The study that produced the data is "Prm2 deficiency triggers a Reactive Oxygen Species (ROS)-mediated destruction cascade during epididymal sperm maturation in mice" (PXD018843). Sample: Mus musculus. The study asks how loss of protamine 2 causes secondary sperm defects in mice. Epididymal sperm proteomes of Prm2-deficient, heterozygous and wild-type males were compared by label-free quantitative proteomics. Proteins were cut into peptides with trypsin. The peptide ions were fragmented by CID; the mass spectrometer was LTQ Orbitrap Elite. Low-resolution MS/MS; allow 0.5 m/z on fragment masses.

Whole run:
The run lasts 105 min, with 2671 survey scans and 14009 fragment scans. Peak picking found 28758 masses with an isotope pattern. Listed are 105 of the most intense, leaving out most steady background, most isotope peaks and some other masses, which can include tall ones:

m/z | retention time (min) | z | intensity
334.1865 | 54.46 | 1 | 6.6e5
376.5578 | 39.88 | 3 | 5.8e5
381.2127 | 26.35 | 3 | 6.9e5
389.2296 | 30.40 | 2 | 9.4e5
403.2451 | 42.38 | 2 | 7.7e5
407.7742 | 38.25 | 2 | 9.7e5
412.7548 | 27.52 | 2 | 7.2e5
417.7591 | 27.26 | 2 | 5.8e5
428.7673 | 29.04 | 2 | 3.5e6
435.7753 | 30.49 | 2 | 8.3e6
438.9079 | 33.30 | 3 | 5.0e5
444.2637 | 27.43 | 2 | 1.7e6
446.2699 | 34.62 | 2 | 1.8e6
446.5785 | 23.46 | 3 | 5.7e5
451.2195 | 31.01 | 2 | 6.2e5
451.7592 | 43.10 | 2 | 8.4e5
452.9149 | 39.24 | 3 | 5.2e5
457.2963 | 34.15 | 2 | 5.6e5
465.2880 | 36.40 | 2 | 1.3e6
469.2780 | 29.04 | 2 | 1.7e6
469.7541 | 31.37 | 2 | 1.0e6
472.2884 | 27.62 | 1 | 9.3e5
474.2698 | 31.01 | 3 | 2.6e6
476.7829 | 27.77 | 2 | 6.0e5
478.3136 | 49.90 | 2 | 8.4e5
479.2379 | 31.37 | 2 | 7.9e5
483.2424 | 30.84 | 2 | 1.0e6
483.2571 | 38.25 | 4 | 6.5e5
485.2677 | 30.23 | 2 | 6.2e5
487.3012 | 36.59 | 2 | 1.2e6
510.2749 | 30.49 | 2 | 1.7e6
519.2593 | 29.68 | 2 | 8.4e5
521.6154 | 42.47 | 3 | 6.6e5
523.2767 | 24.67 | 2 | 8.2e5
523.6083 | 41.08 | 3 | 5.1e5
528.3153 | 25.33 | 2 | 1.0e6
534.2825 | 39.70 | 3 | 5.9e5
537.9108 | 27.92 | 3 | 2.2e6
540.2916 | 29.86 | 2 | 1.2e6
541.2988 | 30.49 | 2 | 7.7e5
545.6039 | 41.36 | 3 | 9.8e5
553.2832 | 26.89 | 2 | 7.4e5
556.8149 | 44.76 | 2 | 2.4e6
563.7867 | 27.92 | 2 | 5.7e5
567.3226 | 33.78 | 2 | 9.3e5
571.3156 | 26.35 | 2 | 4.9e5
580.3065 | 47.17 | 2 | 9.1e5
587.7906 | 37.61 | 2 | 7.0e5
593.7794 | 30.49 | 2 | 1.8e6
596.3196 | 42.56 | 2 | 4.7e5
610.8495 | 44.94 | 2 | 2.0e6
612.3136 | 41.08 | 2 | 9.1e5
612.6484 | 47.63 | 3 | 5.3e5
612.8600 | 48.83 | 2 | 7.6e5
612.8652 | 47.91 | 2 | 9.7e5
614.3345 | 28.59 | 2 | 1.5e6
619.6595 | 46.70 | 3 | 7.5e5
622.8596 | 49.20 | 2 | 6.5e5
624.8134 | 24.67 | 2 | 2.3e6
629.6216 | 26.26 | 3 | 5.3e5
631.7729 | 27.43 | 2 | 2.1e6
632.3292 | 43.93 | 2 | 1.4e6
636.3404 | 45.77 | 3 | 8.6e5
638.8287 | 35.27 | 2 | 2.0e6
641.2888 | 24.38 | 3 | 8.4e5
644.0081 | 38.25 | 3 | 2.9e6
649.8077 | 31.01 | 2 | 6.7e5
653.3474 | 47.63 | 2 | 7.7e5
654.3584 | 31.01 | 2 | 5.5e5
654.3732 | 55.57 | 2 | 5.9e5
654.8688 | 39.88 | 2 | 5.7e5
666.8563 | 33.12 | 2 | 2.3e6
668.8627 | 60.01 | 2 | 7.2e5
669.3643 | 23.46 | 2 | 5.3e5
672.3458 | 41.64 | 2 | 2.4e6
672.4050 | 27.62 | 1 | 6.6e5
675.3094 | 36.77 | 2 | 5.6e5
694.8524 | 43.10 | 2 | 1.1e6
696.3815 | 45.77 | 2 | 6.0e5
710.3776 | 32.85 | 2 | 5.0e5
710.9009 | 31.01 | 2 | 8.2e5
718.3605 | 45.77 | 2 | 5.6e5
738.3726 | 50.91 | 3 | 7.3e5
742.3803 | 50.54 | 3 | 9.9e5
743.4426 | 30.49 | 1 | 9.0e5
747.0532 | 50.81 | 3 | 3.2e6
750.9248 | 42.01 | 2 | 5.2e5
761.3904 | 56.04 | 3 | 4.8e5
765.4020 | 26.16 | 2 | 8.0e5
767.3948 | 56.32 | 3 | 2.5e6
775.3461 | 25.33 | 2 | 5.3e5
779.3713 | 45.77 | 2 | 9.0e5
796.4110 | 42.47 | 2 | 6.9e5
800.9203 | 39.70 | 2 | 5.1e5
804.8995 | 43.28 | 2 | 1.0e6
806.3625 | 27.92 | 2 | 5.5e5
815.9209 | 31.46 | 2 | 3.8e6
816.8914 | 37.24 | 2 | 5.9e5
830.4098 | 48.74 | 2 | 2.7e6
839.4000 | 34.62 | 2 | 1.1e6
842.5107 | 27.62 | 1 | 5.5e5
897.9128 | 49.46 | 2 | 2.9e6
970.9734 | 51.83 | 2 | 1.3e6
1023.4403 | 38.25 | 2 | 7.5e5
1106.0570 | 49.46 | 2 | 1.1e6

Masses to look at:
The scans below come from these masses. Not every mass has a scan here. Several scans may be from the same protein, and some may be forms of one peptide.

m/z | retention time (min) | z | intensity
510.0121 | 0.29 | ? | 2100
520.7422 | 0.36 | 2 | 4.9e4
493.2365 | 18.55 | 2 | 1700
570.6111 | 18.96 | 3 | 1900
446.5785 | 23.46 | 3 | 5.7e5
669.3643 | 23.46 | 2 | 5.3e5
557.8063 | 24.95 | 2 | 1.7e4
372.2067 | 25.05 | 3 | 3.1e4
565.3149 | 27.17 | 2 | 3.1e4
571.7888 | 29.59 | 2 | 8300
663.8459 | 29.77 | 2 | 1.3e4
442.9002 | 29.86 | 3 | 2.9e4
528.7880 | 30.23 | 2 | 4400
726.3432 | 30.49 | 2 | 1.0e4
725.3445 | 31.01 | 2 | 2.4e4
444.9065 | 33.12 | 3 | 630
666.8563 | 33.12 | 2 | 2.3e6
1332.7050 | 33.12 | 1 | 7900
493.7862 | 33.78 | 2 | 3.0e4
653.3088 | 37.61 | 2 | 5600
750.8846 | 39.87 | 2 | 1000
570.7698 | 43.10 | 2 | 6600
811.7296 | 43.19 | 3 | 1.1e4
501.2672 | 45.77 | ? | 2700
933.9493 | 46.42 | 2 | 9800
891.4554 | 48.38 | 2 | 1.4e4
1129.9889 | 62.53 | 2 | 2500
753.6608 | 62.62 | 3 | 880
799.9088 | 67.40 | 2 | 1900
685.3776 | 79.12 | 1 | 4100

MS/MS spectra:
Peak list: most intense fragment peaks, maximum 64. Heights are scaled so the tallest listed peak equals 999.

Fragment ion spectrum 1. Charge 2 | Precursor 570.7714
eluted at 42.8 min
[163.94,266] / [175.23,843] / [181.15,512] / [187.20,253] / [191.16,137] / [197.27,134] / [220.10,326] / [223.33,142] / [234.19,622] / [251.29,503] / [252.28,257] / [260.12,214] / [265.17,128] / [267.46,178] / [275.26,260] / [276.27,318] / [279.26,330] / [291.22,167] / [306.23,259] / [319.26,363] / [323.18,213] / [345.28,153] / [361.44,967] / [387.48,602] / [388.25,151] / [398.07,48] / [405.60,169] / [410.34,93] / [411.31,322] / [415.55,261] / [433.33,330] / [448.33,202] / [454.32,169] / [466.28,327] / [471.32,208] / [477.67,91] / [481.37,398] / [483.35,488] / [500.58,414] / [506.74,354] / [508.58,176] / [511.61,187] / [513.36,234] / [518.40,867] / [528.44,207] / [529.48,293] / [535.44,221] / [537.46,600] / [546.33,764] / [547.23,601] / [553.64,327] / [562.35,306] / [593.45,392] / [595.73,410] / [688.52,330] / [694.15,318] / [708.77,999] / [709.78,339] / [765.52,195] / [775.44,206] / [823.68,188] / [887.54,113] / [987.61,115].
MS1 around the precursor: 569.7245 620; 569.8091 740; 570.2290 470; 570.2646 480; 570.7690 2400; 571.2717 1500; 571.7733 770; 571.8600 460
Matched peaks: y1 (175.23), y3 (361.44), b4 (433.33), y4 (448.33), b5-H2O (528.44), b5 (546.33), y5 (595.73), y6 (708.77), y6 M+1 (709.78), y7 (823.68)
Best candidate: GPYDIFSGER, probability 98%
Protein: Ciliary microtubule-associated protein 2 (Cimap2, A2AVQ5)

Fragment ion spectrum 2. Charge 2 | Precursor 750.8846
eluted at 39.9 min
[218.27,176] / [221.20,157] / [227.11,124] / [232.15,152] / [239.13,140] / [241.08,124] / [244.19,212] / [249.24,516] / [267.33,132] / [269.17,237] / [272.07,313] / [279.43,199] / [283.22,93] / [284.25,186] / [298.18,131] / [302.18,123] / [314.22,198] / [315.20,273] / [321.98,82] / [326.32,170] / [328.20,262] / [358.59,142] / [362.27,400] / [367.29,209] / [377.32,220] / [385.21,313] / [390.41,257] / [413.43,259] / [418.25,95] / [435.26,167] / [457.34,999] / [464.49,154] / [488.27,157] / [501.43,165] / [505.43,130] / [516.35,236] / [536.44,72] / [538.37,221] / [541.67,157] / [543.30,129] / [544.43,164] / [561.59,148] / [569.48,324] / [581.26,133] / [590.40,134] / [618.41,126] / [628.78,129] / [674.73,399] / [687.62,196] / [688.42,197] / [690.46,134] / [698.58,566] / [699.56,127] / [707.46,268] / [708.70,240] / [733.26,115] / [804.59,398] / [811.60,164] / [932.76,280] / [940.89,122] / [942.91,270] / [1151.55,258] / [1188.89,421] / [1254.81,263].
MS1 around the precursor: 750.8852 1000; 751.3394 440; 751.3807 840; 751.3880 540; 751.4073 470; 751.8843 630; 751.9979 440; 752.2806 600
Matched peaks: b3 (314.22), b4-H2O (367.29), b4 (385.21), y4-H2O (543.30), y4-NH3 (544.43), y4 (561.59), b6 (569.48), y5 (690.46), b7 (698.58), b7 M+1 (699.56), b8 (811.60), y7 (932.76)
Best candidate: LAEAALELEEQER, probability 85% / another sequence or form, probability 15%
Protein: RIB43A-like with coiled-coils protein 1 (Ribc1, Q9D0B8)

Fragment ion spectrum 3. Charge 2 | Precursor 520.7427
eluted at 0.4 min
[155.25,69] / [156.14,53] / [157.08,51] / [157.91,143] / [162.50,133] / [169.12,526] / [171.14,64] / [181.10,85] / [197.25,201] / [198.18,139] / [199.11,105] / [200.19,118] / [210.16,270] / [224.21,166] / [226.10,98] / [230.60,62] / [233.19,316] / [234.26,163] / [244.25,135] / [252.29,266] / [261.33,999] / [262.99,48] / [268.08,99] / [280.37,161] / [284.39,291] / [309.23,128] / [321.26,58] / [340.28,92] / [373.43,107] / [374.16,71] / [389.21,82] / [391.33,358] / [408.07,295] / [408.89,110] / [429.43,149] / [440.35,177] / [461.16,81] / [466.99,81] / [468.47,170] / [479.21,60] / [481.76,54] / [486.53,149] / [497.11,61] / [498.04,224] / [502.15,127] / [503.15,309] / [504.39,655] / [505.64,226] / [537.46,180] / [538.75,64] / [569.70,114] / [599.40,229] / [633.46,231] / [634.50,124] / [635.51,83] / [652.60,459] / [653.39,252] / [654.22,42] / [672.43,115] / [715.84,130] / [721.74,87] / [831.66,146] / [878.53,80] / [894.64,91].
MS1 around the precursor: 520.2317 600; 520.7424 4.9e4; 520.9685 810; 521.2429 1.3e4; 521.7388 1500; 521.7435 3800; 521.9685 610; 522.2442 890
Matched peaks: a2 (233.19), y2 or b2 (261.33), b3 (389.21), b4 (504.39), y4 (537.46), b5 (633.46), b5 M+1 (634.50), y5 (652.60), b7 (894.64)
Best candidate: M[Oxidation]LKDEM[Oxidation]NK, probability 90%
Protein: Outer dense fiber protein 2 (Odf2, A3KGV1)

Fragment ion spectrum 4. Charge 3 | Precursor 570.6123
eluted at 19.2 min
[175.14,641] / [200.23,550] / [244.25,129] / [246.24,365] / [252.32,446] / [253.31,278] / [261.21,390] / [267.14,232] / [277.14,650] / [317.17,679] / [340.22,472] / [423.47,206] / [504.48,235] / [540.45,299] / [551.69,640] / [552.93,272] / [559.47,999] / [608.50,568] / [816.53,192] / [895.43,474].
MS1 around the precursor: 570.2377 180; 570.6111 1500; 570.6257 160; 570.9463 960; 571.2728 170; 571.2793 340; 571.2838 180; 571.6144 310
Matched peaks: y1 (175.14), y2 (246.24), b2 (261.21), y3 (317.17), b4 (504.48), y5 (559.47), y7 (816.53)
Best candidate: M[Oxidation]LKDEM[Oxidation]NKEIEAAR, probability 98%
Protein: Outer dense fiber protein 2 (Odf2, A3KGV1)

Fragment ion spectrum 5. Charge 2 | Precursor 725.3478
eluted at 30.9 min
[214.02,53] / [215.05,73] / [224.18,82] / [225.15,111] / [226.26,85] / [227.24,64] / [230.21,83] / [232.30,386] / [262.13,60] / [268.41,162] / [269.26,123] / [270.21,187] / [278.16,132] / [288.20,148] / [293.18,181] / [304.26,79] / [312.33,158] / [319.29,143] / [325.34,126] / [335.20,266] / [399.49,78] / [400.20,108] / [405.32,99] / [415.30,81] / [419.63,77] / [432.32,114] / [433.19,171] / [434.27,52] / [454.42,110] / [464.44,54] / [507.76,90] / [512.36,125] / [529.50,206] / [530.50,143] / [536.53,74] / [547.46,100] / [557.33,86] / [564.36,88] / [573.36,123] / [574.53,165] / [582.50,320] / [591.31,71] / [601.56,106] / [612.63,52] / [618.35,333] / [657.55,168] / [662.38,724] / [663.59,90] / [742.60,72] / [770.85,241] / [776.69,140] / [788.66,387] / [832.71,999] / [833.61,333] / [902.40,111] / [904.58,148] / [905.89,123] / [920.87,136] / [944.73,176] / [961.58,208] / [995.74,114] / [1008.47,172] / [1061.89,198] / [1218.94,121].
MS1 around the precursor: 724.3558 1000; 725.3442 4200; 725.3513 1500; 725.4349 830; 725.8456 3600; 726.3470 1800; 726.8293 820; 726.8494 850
Matched peaks: y2-NH3 (215.05), y2 (232.30), b3-H2O (270.21), b3 (288.20), y3 (319.29), y4-NH3 (415.30), y4 (432.32), y5-H2O (529.50), y5 (547.46), b6-NH3 (601.56), b6 (618.35), b7-H2O (657.55), y6 (662.38), b8 (788.66), y8 (832.71), y8 M+1 (833.61), y10 (1061.89)
Best candidate: GETTTQGLDDLSGR, probability 99%
Protein: a variant or close relative of Fructose-bisphosphate aldolase A (Aldoa, P05064)

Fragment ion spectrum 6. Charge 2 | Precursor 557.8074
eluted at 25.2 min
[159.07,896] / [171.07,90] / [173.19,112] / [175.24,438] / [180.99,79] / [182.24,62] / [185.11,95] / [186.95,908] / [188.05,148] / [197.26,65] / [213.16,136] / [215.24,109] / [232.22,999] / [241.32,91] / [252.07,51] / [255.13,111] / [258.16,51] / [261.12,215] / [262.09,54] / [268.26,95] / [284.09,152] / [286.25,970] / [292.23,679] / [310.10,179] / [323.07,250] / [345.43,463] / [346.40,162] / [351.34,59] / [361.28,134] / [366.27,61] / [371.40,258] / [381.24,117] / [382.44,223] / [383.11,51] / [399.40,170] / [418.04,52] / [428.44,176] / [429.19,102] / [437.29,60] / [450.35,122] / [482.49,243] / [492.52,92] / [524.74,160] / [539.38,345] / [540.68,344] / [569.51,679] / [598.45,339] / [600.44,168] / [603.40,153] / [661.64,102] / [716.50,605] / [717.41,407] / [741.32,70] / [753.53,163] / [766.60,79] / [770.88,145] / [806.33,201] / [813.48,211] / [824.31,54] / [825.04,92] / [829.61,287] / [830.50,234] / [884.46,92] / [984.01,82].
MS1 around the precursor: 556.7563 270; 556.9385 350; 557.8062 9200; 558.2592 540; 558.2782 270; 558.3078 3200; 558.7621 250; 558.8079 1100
Matched peaks: a2 (159.07), y1 (175.24), b2 (186.95), y2-NH3 (215.24), y2 (232.22), a3 (258.16), b3-H2O (268.26), b3 (286.25), y3 (345.43), a4 (371.40), b4-H2O (381.24), b4 (399.40), y4 (482.49), y5 (569.51), y6 (716.50), y7 (829.61)
Best candidate: SVVLM[Oxidation]SHLGR, probability 99%
Protein: Phosphoglycerate kinase 2 (Pgk2, P09041) (or a close relative)

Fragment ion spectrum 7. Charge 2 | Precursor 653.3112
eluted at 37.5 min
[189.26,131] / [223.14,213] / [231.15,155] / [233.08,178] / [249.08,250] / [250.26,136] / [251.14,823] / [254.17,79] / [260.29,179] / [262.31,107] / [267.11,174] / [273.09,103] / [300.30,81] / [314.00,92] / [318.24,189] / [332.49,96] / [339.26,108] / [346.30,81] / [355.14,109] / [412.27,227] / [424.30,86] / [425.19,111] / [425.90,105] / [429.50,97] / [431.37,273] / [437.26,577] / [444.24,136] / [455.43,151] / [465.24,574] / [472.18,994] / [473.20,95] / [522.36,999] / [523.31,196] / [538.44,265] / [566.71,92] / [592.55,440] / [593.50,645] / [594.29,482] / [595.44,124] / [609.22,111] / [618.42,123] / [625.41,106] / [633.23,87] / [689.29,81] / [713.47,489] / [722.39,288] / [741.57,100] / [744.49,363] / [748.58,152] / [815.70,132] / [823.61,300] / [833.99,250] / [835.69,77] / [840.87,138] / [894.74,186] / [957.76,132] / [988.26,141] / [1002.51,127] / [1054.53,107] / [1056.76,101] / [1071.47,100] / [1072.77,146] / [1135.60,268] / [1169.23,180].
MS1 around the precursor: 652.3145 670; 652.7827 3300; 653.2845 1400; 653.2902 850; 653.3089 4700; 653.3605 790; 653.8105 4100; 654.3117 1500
Matched peaks: y2 (262.31), b3-H2O (318.24), y3 (425.19), a4 (455.43), b4-H2O (465.24), y4 (522.36), y4 M+1 (523.31), y5 (593.50), b6 (713.47), y6 (722.39), y7 (823.61), y9 (1071.47)
Best candidate: FSTFTEAPYSR, probability 99%
Protein: Ciliary microtubule-associated protein 2 (Cimap2, A2AVQ5)

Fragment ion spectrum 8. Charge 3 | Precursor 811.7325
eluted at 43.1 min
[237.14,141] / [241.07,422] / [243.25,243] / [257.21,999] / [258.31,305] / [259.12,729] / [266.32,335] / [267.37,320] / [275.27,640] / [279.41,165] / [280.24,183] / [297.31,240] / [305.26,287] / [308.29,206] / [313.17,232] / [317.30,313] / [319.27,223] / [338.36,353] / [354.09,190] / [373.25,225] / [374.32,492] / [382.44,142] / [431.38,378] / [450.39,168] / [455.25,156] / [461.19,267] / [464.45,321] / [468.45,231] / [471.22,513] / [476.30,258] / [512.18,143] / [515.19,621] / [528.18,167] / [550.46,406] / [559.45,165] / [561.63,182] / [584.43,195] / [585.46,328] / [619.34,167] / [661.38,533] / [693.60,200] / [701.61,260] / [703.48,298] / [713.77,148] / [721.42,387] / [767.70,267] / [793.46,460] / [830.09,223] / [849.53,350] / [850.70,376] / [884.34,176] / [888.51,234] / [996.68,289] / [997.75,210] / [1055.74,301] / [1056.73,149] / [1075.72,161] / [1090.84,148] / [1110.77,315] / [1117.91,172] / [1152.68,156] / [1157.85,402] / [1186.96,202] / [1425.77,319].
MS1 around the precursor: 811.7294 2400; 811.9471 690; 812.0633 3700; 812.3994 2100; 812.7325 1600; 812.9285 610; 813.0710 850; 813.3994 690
Matched peaks: y2-H2O (257.21), y2 (275.27), b3-H2O (308.29), y3 (374.32), b4 (455.25), b12^3 (461.19), b8^2 (471.22), b5 (584.43), b6-H2O or y19^3 (703.48), b6 (721.42), y8 (849.53), b7 (884.34), y9 (996.68), y9 M+1 (997.75), y11 (1152.68)
Best candidate: [Gln->pyro-Glu]-QTLEEHYGDKPVGM[Oxidation]GGTFIVQK, probability 99%
Protein: Ester hydrolase C11orf54 homolog (Q91V76)

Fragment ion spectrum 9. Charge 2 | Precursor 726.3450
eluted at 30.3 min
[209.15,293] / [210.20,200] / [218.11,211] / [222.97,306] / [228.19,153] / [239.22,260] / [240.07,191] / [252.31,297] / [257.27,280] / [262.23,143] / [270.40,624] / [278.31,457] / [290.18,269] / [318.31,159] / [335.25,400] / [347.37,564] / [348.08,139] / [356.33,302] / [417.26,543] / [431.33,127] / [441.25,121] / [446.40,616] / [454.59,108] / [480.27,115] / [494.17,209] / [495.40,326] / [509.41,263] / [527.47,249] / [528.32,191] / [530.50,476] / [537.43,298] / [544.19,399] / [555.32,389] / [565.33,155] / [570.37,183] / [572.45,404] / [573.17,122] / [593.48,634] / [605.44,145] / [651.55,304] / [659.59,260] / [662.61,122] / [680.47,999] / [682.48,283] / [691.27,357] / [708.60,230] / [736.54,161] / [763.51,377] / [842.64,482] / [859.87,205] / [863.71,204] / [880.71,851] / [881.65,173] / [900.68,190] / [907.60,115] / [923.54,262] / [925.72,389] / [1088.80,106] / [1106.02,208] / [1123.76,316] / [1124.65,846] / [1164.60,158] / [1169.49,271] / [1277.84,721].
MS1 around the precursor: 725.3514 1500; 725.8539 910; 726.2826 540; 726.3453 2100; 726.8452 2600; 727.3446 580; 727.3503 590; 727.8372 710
Matched peaks: y2 (290.18), y3 (347.37), y4 (446.40), b5 (572.45), y5 (593.48), b6 (659.59), y6 (680.47), y8 (880.71), y8 M+1 (881.65), y10 (1123.76), b12 (1277.84)
Best candidate: SLQQDSLSM[Oxidation]VGDR, probability 99%
Protein: Actin-like protein 9 (Actl9, Q8CG27)

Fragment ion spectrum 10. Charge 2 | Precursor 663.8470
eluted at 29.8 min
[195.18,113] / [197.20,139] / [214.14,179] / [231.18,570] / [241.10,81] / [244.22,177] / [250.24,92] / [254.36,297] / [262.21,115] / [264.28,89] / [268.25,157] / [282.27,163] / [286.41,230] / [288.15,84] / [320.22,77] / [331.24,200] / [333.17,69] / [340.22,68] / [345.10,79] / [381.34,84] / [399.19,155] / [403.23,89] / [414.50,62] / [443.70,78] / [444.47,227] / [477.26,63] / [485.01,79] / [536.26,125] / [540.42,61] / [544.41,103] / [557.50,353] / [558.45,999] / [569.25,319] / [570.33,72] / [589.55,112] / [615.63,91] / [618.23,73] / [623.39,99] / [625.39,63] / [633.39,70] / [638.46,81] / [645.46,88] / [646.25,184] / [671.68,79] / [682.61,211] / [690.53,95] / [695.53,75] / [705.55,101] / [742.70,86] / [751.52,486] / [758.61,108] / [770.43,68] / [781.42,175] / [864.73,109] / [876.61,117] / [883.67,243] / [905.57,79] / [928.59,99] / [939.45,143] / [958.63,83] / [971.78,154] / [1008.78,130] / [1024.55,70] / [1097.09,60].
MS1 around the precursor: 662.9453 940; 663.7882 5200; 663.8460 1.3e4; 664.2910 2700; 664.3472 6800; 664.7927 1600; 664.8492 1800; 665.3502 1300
Compared with scan 6, this peptide measures about 212.08 Da heavier. Recurring here: that scan's b3 and b4. Shifted by that mass: that scan's y2 to 444.47 (y4 here), y3 to 557.50 (y5 here), y5 to 781.42 (y7 here), y6 to 928.59 (y8 here).
Matched peaks: y2 (231.18), b3-H2O (268.25), b3 (286.41), b4-H2O (381.34), b4 (399.19), y4 (444.47), y5-NH3 (540.42), y5 (557.50), b6-H2O (615.63), b6 (633.39), b7 (770.43), y7 (781.42), b8 (883.67), y8 (928.59), y9-NH3 (1024.55)
Best candidate: SVVLM[Oxidation]SHLGRPD, probability 99%
Protein: Phosphoglycerate kinase 2 (Pgk2, P09041) (or a close relative)

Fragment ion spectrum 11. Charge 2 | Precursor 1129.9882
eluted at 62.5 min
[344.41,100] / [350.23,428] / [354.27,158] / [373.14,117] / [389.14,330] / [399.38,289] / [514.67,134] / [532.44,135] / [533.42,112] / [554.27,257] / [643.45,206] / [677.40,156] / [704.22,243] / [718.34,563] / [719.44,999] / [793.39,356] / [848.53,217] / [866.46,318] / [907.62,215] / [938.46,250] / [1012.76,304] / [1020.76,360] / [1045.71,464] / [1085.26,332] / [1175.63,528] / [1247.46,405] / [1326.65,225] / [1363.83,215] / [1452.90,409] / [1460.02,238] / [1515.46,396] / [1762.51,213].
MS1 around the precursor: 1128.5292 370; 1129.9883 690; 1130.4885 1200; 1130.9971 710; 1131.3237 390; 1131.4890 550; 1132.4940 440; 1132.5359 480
Matched peaks: b3 (350.23), y3-H2O (399.38), y4 (532.44), b5 (554.27), y10-H2O^2 or y5-H2O (643.45), b7-H2O (704.22), y6 (718.34), y7-NH3 (848.53), b9-H2O (938.46), y8 (1012.76), y9 (1175.63), b11 (1247.46), y15 (1762.51)
Best candidate: DAYFGPASM[Oxidation]QYFFGEDLER, probability 90%
Protein: RIB43A-like with coiled-coils protein 1 (Ribc1, Q9D0B8)

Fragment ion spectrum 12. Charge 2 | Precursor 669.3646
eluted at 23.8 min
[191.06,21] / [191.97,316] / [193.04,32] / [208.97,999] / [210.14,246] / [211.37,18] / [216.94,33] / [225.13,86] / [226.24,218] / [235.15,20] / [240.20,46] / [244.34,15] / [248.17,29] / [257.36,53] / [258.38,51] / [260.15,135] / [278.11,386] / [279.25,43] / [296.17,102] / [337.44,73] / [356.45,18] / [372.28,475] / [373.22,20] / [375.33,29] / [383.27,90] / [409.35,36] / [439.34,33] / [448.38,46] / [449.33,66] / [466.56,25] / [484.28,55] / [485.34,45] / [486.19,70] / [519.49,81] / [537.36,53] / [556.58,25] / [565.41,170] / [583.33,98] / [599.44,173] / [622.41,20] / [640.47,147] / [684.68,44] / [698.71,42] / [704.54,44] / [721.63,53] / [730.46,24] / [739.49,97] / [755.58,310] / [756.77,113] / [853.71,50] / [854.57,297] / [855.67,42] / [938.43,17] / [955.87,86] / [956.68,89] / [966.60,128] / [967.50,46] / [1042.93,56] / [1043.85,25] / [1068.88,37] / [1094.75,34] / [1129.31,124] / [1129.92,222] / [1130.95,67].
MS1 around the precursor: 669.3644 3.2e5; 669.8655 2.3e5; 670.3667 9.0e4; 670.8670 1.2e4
Matched peaks: b3-H2O (278.11), b3 (296.17), y3 (372.28), y3 M+1 (373.22), b4 (383.27), b5 (484.28), y11^2 or b6-H2O (565.41), b6 (583.33), y5 (599.44), b7-H2O (622.41), b7 (640.47), b8 (739.49), y7 (755.58), y7 M+1 (756.77), y8 (854.57), y8 M+1 (855.67), b10 (966.60), b10 M+1 (967.50)
Best candidate: AHSSTVGVNLPQK, probability 99%
Protein: Phosphoglycerate kinase 2 (Pgk2, P09041)

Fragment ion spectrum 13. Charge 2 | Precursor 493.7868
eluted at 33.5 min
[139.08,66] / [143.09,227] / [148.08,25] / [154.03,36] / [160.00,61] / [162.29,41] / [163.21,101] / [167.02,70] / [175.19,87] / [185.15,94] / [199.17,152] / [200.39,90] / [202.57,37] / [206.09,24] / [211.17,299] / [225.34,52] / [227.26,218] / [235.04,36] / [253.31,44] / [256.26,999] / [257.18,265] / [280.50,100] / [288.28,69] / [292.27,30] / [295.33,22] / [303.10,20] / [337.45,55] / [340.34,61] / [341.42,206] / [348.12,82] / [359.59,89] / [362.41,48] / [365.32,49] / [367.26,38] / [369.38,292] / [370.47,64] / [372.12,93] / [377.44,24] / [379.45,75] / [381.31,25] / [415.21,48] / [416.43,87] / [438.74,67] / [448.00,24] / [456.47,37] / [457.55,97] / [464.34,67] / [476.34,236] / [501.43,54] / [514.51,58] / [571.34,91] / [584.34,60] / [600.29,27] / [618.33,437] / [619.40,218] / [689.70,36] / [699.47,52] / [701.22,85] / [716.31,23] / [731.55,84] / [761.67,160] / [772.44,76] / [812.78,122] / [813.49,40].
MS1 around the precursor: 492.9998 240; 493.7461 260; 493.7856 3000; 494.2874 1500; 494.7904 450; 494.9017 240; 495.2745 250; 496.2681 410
Matched peaks: b2 (143.09), y1 (175.19), b3 (256.26), y2 (288.28), b4 (369.38), b4 M+1 (370.47), y3 (416.43), b5 (456.47), b6 (571.34), y5 (618.33), y5 M+1 (619.40), b7 (699.47), y6 (731.55), b8 (812.78)
Best candidate: AALLSDQLR, probability 99%
Protein: RIB43A-like with coiled-coils protein 1 (Ribc1, Q9D0B8)

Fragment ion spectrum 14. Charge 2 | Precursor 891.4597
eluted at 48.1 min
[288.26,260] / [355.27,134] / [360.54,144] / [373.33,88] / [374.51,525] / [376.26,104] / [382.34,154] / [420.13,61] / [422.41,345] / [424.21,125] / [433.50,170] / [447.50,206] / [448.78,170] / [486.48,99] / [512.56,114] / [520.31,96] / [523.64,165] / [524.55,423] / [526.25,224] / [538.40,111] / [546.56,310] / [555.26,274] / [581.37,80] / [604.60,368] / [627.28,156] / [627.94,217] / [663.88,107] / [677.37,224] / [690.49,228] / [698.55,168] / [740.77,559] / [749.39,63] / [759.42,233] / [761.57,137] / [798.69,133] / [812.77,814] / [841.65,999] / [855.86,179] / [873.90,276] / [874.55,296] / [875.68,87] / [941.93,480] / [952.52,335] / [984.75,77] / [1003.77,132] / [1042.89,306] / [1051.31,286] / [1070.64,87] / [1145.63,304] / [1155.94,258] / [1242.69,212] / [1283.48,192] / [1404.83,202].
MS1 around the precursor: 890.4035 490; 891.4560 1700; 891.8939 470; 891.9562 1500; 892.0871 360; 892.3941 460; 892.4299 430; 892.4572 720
Matched peaks: y3 (374.51), b4-NH3 (382.34), a5 (486.48), y6 (698.55), b7 (740.77), y7 (812.77), b8 (841.65), y8 (941.93), y9 (1042.89), y10 (1155.94)
Best candidate: [Gln->pyro-Glu]-QVTSDLLTENPQVAQR, probability 90%
Protein: RIB43A-like with coiled-coils protein 1 (Ribc1, Q9D0B8)

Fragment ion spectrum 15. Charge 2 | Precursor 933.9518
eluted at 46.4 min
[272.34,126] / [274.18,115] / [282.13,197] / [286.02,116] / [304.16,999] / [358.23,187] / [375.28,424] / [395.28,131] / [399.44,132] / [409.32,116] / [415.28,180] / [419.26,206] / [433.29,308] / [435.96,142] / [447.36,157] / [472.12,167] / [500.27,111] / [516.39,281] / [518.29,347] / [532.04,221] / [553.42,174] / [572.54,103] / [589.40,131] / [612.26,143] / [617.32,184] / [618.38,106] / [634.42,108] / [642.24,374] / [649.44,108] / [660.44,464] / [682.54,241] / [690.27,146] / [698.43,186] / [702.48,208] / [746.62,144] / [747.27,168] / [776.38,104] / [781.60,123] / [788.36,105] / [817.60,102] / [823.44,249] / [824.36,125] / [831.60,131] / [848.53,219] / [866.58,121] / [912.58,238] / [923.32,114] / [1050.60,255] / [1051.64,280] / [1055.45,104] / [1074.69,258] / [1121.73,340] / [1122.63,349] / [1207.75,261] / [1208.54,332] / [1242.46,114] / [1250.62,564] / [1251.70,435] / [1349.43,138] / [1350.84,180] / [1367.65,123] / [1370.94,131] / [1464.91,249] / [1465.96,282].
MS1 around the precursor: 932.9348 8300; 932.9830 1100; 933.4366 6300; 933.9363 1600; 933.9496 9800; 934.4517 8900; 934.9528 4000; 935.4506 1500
Matched peaks: b3 or y2 (304.16), a4 (375.28), y3-H2O (415.28), y3 (433.29), b5-H2O (500.27), b5 (518.29), a6 (589.40), b6 (617.32), y5 (660.44), y6 (823.44), y6 M+1 (824.36), b9-H2O (912.58), y8 (1050.60), y9 (1121.73), b11 (1207.75), y10 (1250.62), y10 M+1 (1251.70)
Best candidate: VM[Oxidation]GVDVEALNYQVEER, probability 99%
Protein: RIB43A-like with coiled-coils protein 1 (Ribc1, Q9D0B8)

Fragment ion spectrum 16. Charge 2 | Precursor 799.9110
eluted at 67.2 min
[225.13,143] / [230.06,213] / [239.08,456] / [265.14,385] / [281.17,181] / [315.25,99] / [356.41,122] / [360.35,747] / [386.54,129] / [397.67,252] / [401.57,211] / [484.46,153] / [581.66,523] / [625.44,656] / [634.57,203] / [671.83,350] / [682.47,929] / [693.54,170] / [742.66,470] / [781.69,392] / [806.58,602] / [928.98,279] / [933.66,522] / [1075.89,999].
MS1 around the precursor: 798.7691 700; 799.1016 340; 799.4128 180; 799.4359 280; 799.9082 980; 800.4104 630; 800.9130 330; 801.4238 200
Matched peaks: y2 (281.17), b3 (360.35), y5 (581.66), b6 (671.83), y6 (682.47), y7 (781.69), b10 (1075.89)
Best candidate: IVFPVDFVTGDKFD, probability 99%
Protein: Phosphoglycerate kinase 2 (Pgk2, P09041)

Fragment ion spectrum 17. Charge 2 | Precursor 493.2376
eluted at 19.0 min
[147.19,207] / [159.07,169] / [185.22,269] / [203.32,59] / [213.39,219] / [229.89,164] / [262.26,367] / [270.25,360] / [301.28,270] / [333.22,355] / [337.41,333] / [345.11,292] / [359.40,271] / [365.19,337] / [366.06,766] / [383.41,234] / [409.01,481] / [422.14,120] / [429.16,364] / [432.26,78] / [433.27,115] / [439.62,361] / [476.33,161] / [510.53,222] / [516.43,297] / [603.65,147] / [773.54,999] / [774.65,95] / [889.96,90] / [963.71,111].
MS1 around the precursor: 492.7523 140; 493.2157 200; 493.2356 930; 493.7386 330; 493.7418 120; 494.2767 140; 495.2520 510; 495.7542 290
Matched peaks: y1 (147.19), a2 (185.22), b2 (213.39), y2 (262.26), b3 (270.25), y3 (359.40), b4 (383.41), y5 (603.65), y7 (773.54), y7 M+1 (774.65)
Best candidate: PDGIPM[Oxidation]PDK, probability 99%
Protein: Phosphoglycerate kinase 2 (Pgk2, P09041)

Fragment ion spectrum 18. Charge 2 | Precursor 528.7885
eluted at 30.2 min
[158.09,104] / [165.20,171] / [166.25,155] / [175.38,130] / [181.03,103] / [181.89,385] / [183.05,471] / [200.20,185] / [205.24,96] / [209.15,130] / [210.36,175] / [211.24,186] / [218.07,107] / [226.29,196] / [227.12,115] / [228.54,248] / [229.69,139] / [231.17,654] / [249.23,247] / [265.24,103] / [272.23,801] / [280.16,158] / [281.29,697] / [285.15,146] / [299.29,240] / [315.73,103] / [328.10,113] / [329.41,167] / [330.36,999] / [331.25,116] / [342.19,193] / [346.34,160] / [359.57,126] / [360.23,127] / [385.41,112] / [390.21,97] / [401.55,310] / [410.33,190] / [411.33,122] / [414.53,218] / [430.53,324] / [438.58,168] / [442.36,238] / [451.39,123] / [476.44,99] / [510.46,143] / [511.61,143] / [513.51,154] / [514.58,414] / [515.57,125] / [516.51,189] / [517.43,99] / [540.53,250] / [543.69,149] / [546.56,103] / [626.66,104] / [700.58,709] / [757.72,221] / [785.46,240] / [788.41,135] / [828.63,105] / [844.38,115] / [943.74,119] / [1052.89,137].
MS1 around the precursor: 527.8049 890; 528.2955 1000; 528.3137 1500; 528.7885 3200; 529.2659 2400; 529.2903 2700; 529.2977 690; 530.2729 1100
Matched peaks: y1 (175.38), y2 (272.23), a4 (329.41), y3 (401.55), b5 (414.53), y4 (514.58), y4 M+1 (515.57), b6 (543.69), y6 (700.58), b8 (785.46)
Best candidate: VGISGEIEPR, probability 80% / VSNLEELPR, probability 15%
Protein: Actin-related protein T1 (Actrt1, Q9D9J3), if the peptide is right

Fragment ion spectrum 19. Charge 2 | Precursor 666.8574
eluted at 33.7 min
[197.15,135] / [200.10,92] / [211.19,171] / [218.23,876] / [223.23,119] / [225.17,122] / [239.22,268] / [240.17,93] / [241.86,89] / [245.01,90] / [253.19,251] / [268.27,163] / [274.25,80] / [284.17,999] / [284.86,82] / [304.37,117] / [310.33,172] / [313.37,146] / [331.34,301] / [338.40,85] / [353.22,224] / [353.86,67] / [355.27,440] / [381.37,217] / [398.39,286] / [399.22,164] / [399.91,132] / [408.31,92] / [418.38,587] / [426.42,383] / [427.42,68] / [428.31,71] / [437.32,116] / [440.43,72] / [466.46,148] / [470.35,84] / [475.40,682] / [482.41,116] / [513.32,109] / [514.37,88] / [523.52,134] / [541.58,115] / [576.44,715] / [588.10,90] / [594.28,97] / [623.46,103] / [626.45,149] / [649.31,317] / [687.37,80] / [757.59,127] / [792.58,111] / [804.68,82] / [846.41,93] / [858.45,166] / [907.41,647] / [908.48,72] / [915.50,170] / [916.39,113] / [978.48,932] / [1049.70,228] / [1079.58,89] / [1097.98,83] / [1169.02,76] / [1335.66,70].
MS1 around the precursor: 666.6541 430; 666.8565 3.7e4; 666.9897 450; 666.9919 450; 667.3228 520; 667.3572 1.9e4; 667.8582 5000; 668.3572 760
Matched peaks: y2 (218.23), b3 (284.17), y3-H2O (313.37), y3 (331.34), b4 (355.27), a5 (398.39), b5-H2O (408.31), y4 (418.38), b5 (426.42), b5 M+1 (427.42), y5 (475.40), a6 (513.32), y6 (576.44), b8 (757.59), y8 (792.58), b9 (858.45), y9 (907.41), y9 M+1 (908.48), b10 (915.50), b10 M+1 (916.39), y10 (978.48), y11 (1049.70)
Best candidate: GILAADESTGSIAK, probability 99%
Protein: Fructose-bisphosphate aldolase A (Aldoa, P05064)

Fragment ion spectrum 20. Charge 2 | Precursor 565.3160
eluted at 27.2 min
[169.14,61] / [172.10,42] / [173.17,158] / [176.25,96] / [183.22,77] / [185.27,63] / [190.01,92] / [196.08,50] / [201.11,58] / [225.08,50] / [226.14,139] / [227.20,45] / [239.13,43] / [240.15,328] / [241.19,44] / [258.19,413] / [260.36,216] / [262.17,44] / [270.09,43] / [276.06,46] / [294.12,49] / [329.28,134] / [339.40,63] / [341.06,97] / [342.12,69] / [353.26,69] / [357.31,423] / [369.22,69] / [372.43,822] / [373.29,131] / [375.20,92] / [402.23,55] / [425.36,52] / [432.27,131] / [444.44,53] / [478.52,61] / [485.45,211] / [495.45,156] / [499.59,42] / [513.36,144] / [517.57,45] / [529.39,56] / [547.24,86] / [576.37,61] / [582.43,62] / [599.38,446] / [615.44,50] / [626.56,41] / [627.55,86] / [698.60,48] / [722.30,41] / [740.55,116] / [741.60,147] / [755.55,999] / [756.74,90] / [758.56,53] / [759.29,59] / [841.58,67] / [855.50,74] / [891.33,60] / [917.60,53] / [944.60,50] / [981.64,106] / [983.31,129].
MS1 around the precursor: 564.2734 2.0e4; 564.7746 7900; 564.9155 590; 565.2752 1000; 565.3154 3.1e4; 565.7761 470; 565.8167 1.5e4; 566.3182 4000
Compared with scan 12, this peptide measures about 208.10 Da lighter. Recurring here: that scan's y3, y5 and y7. Moved by the same mass: that scan's b5 to 276.06 (b3 here), b6 to 375.20 (b4 here), b7 to 432.27 (b5 here), b10 to 758.56 (b8 here).
Matched peaks: b3-H2O (258.19), b3 (276.06), b4-H2O (357.31), y3 (372.43), y3 M+1 (373.29), b4 (375.20), b5 (432.27), y9^2 (478.52), y4 (485.45), b6-H2O (513.36), y5-NH3 (582.43), y5 (599.38), b7-H2O (627.55), y6 (698.60), b8-H2O (740.55), y7 (755.55), y7 M+1 (756.74), b8 (758.56), b9 (855.50)
Best candidate: SSTVGVNLPQK, probability 99%
Protein: Phosphoglycerate kinase 2 (Pgk2, P09041)

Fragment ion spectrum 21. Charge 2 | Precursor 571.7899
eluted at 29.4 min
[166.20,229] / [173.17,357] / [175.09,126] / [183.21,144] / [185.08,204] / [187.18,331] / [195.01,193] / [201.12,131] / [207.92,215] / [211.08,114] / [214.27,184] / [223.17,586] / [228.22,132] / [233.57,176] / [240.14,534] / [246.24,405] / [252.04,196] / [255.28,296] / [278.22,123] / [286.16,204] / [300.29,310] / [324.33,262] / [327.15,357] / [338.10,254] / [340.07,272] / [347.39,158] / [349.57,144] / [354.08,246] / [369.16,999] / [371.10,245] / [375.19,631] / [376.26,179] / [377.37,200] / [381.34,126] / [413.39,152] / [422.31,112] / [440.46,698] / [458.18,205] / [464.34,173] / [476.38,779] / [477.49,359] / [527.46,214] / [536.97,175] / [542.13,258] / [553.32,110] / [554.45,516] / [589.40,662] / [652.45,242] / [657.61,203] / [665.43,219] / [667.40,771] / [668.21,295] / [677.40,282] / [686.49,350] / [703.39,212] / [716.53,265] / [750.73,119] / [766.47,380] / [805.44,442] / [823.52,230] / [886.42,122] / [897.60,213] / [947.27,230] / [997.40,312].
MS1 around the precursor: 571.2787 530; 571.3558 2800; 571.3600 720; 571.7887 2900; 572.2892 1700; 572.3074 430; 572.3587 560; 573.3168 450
Matched peaks: b2-NH3 (223.17), y2-H2O (228.22), b2 (240.14), y2 (246.24), b3 (369.16), y3 (375.19), y3 M+1 (376.26), b4-H2O (422.31), y4 (476.38), y5 (589.40), b6 (667.40), b6 M+1 (668.21), y6 (703.39)
Best candidate: [Gln->pyro-Glu]-QQEANLTEVK, probability 99%
Protein: RIB43A-like with coiled-coils protein 1 (Ribc1, Q9D0B8)

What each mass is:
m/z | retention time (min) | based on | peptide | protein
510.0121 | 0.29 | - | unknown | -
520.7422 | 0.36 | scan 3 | M[Oxidation]LKDEM[Oxidation]NK | Odf2
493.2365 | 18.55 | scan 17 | PDGIPM[Oxidation]PDK | Pgk2
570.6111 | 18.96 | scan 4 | M[Oxidation]LKDEM[Oxidation]NKEIEAAR | Odf2
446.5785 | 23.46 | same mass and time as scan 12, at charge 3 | AHSSTVGVNLPQK | Pgk2
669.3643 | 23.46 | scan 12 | AHSSTVGVNLPQK | Pgk2
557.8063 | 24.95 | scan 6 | SVVLM[Oxidation]SHLGR | Pgk2 (or a close relative)
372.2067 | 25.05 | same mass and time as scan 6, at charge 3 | SVVLM[Oxidation]SHLGR | Pgk2 (or a close relative)
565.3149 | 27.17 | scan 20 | SSTVGVNLPQK | Pgk2
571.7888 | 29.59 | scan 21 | [Gln->pyro-Glu]-QQEANLTEVK | Ribc1
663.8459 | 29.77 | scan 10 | SVVLM[Oxidation]SHLGRPD | Pgk2 (or a close relative)
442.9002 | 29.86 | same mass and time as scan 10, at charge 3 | SVVLM[Oxidation]SHLGRPD | Pgk2 (or a close relative)
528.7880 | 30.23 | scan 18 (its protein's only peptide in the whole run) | VGISGEIEPR (uncertain) | Actrt1, if the peptide is right (rests on one peptide)
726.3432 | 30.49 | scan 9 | SLQQDSLSM[Oxidation]VGDR | Actl9
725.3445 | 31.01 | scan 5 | GETTTQGLDDLSGR | a variant or close relative of Aldoa
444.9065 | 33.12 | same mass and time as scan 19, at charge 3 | GILAADESTGSIAK | Aldoa
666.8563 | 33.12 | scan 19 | GILAADESTGSIAK | Aldoa
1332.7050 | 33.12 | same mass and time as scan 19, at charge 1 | GILAADESTGSIAK | Aldoa
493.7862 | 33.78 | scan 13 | AALLSDQLR | Ribc1
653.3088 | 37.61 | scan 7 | FSTFTEAPYSR | Cimap2
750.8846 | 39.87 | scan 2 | LAEAALELEEQER | Ribc1
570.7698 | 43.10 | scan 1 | GPYDIFSGER | Cimap2
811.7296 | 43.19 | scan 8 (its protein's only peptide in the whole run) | [Gln->pyro-Glu]-QTLEEHYGDKPVGM[Oxidation]GGTFIVQK | Ester hydrolase C11orf54 homolog (Q91V76) (rests on one peptide)
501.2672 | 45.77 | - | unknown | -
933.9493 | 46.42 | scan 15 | VM[Oxidation]GVDVEALNYQVEER | Ribc1
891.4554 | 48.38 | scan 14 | [Gln->pyro-Glu]-QVTSDLLTENPQVAQR | Ribc1
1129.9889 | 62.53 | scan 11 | DAYFGPASM[Oxidation]QYFFGEDLER | Ribc1
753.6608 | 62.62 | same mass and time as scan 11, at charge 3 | DAYFGPASM[Oxidation]QYFFGEDLER | Ribc1
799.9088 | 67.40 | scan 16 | IVFPVDFVTGDKFD | Pgk2
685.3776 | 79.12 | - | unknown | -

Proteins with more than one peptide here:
- Scans 1 and 7: 2 peptides of Ciliary microtubule-associated protein 2 (Cimap2, A2AVQ5). These scans cover residues 45-55 and 229-238 of its 414 residues.
- Scans 2, 11, 13, 14, 15 and 21: 6 peptides of RIB43A-like with coiled-coils protein 1 (Ribc1, Q9D0B8). These scans cover residues 37-52, 131-149, 181-189, 236-245, 247-262 and 317-329 of its 379 residues.
- Scans 3 and 4: 2 peptides of Outer dense fiber protein 2 (Odf2, A3KGV1). These scans cover residues 573-586 of its 830 residues.
- Scans 5 and 19: 2 peptides of Fructose-bisphosphate aldolase A (Aldoa, P05064) or of its close relatives.
- Scans 6, 10, 12, 16, 17 and 20: 6 peptides of Phosphoglycerate kinase 2 (Pgk2, P09041). These scans cover residues 57-75, 172-184 and 280-293 of its 417 residues. 2 of the peptides could also come from a close relative.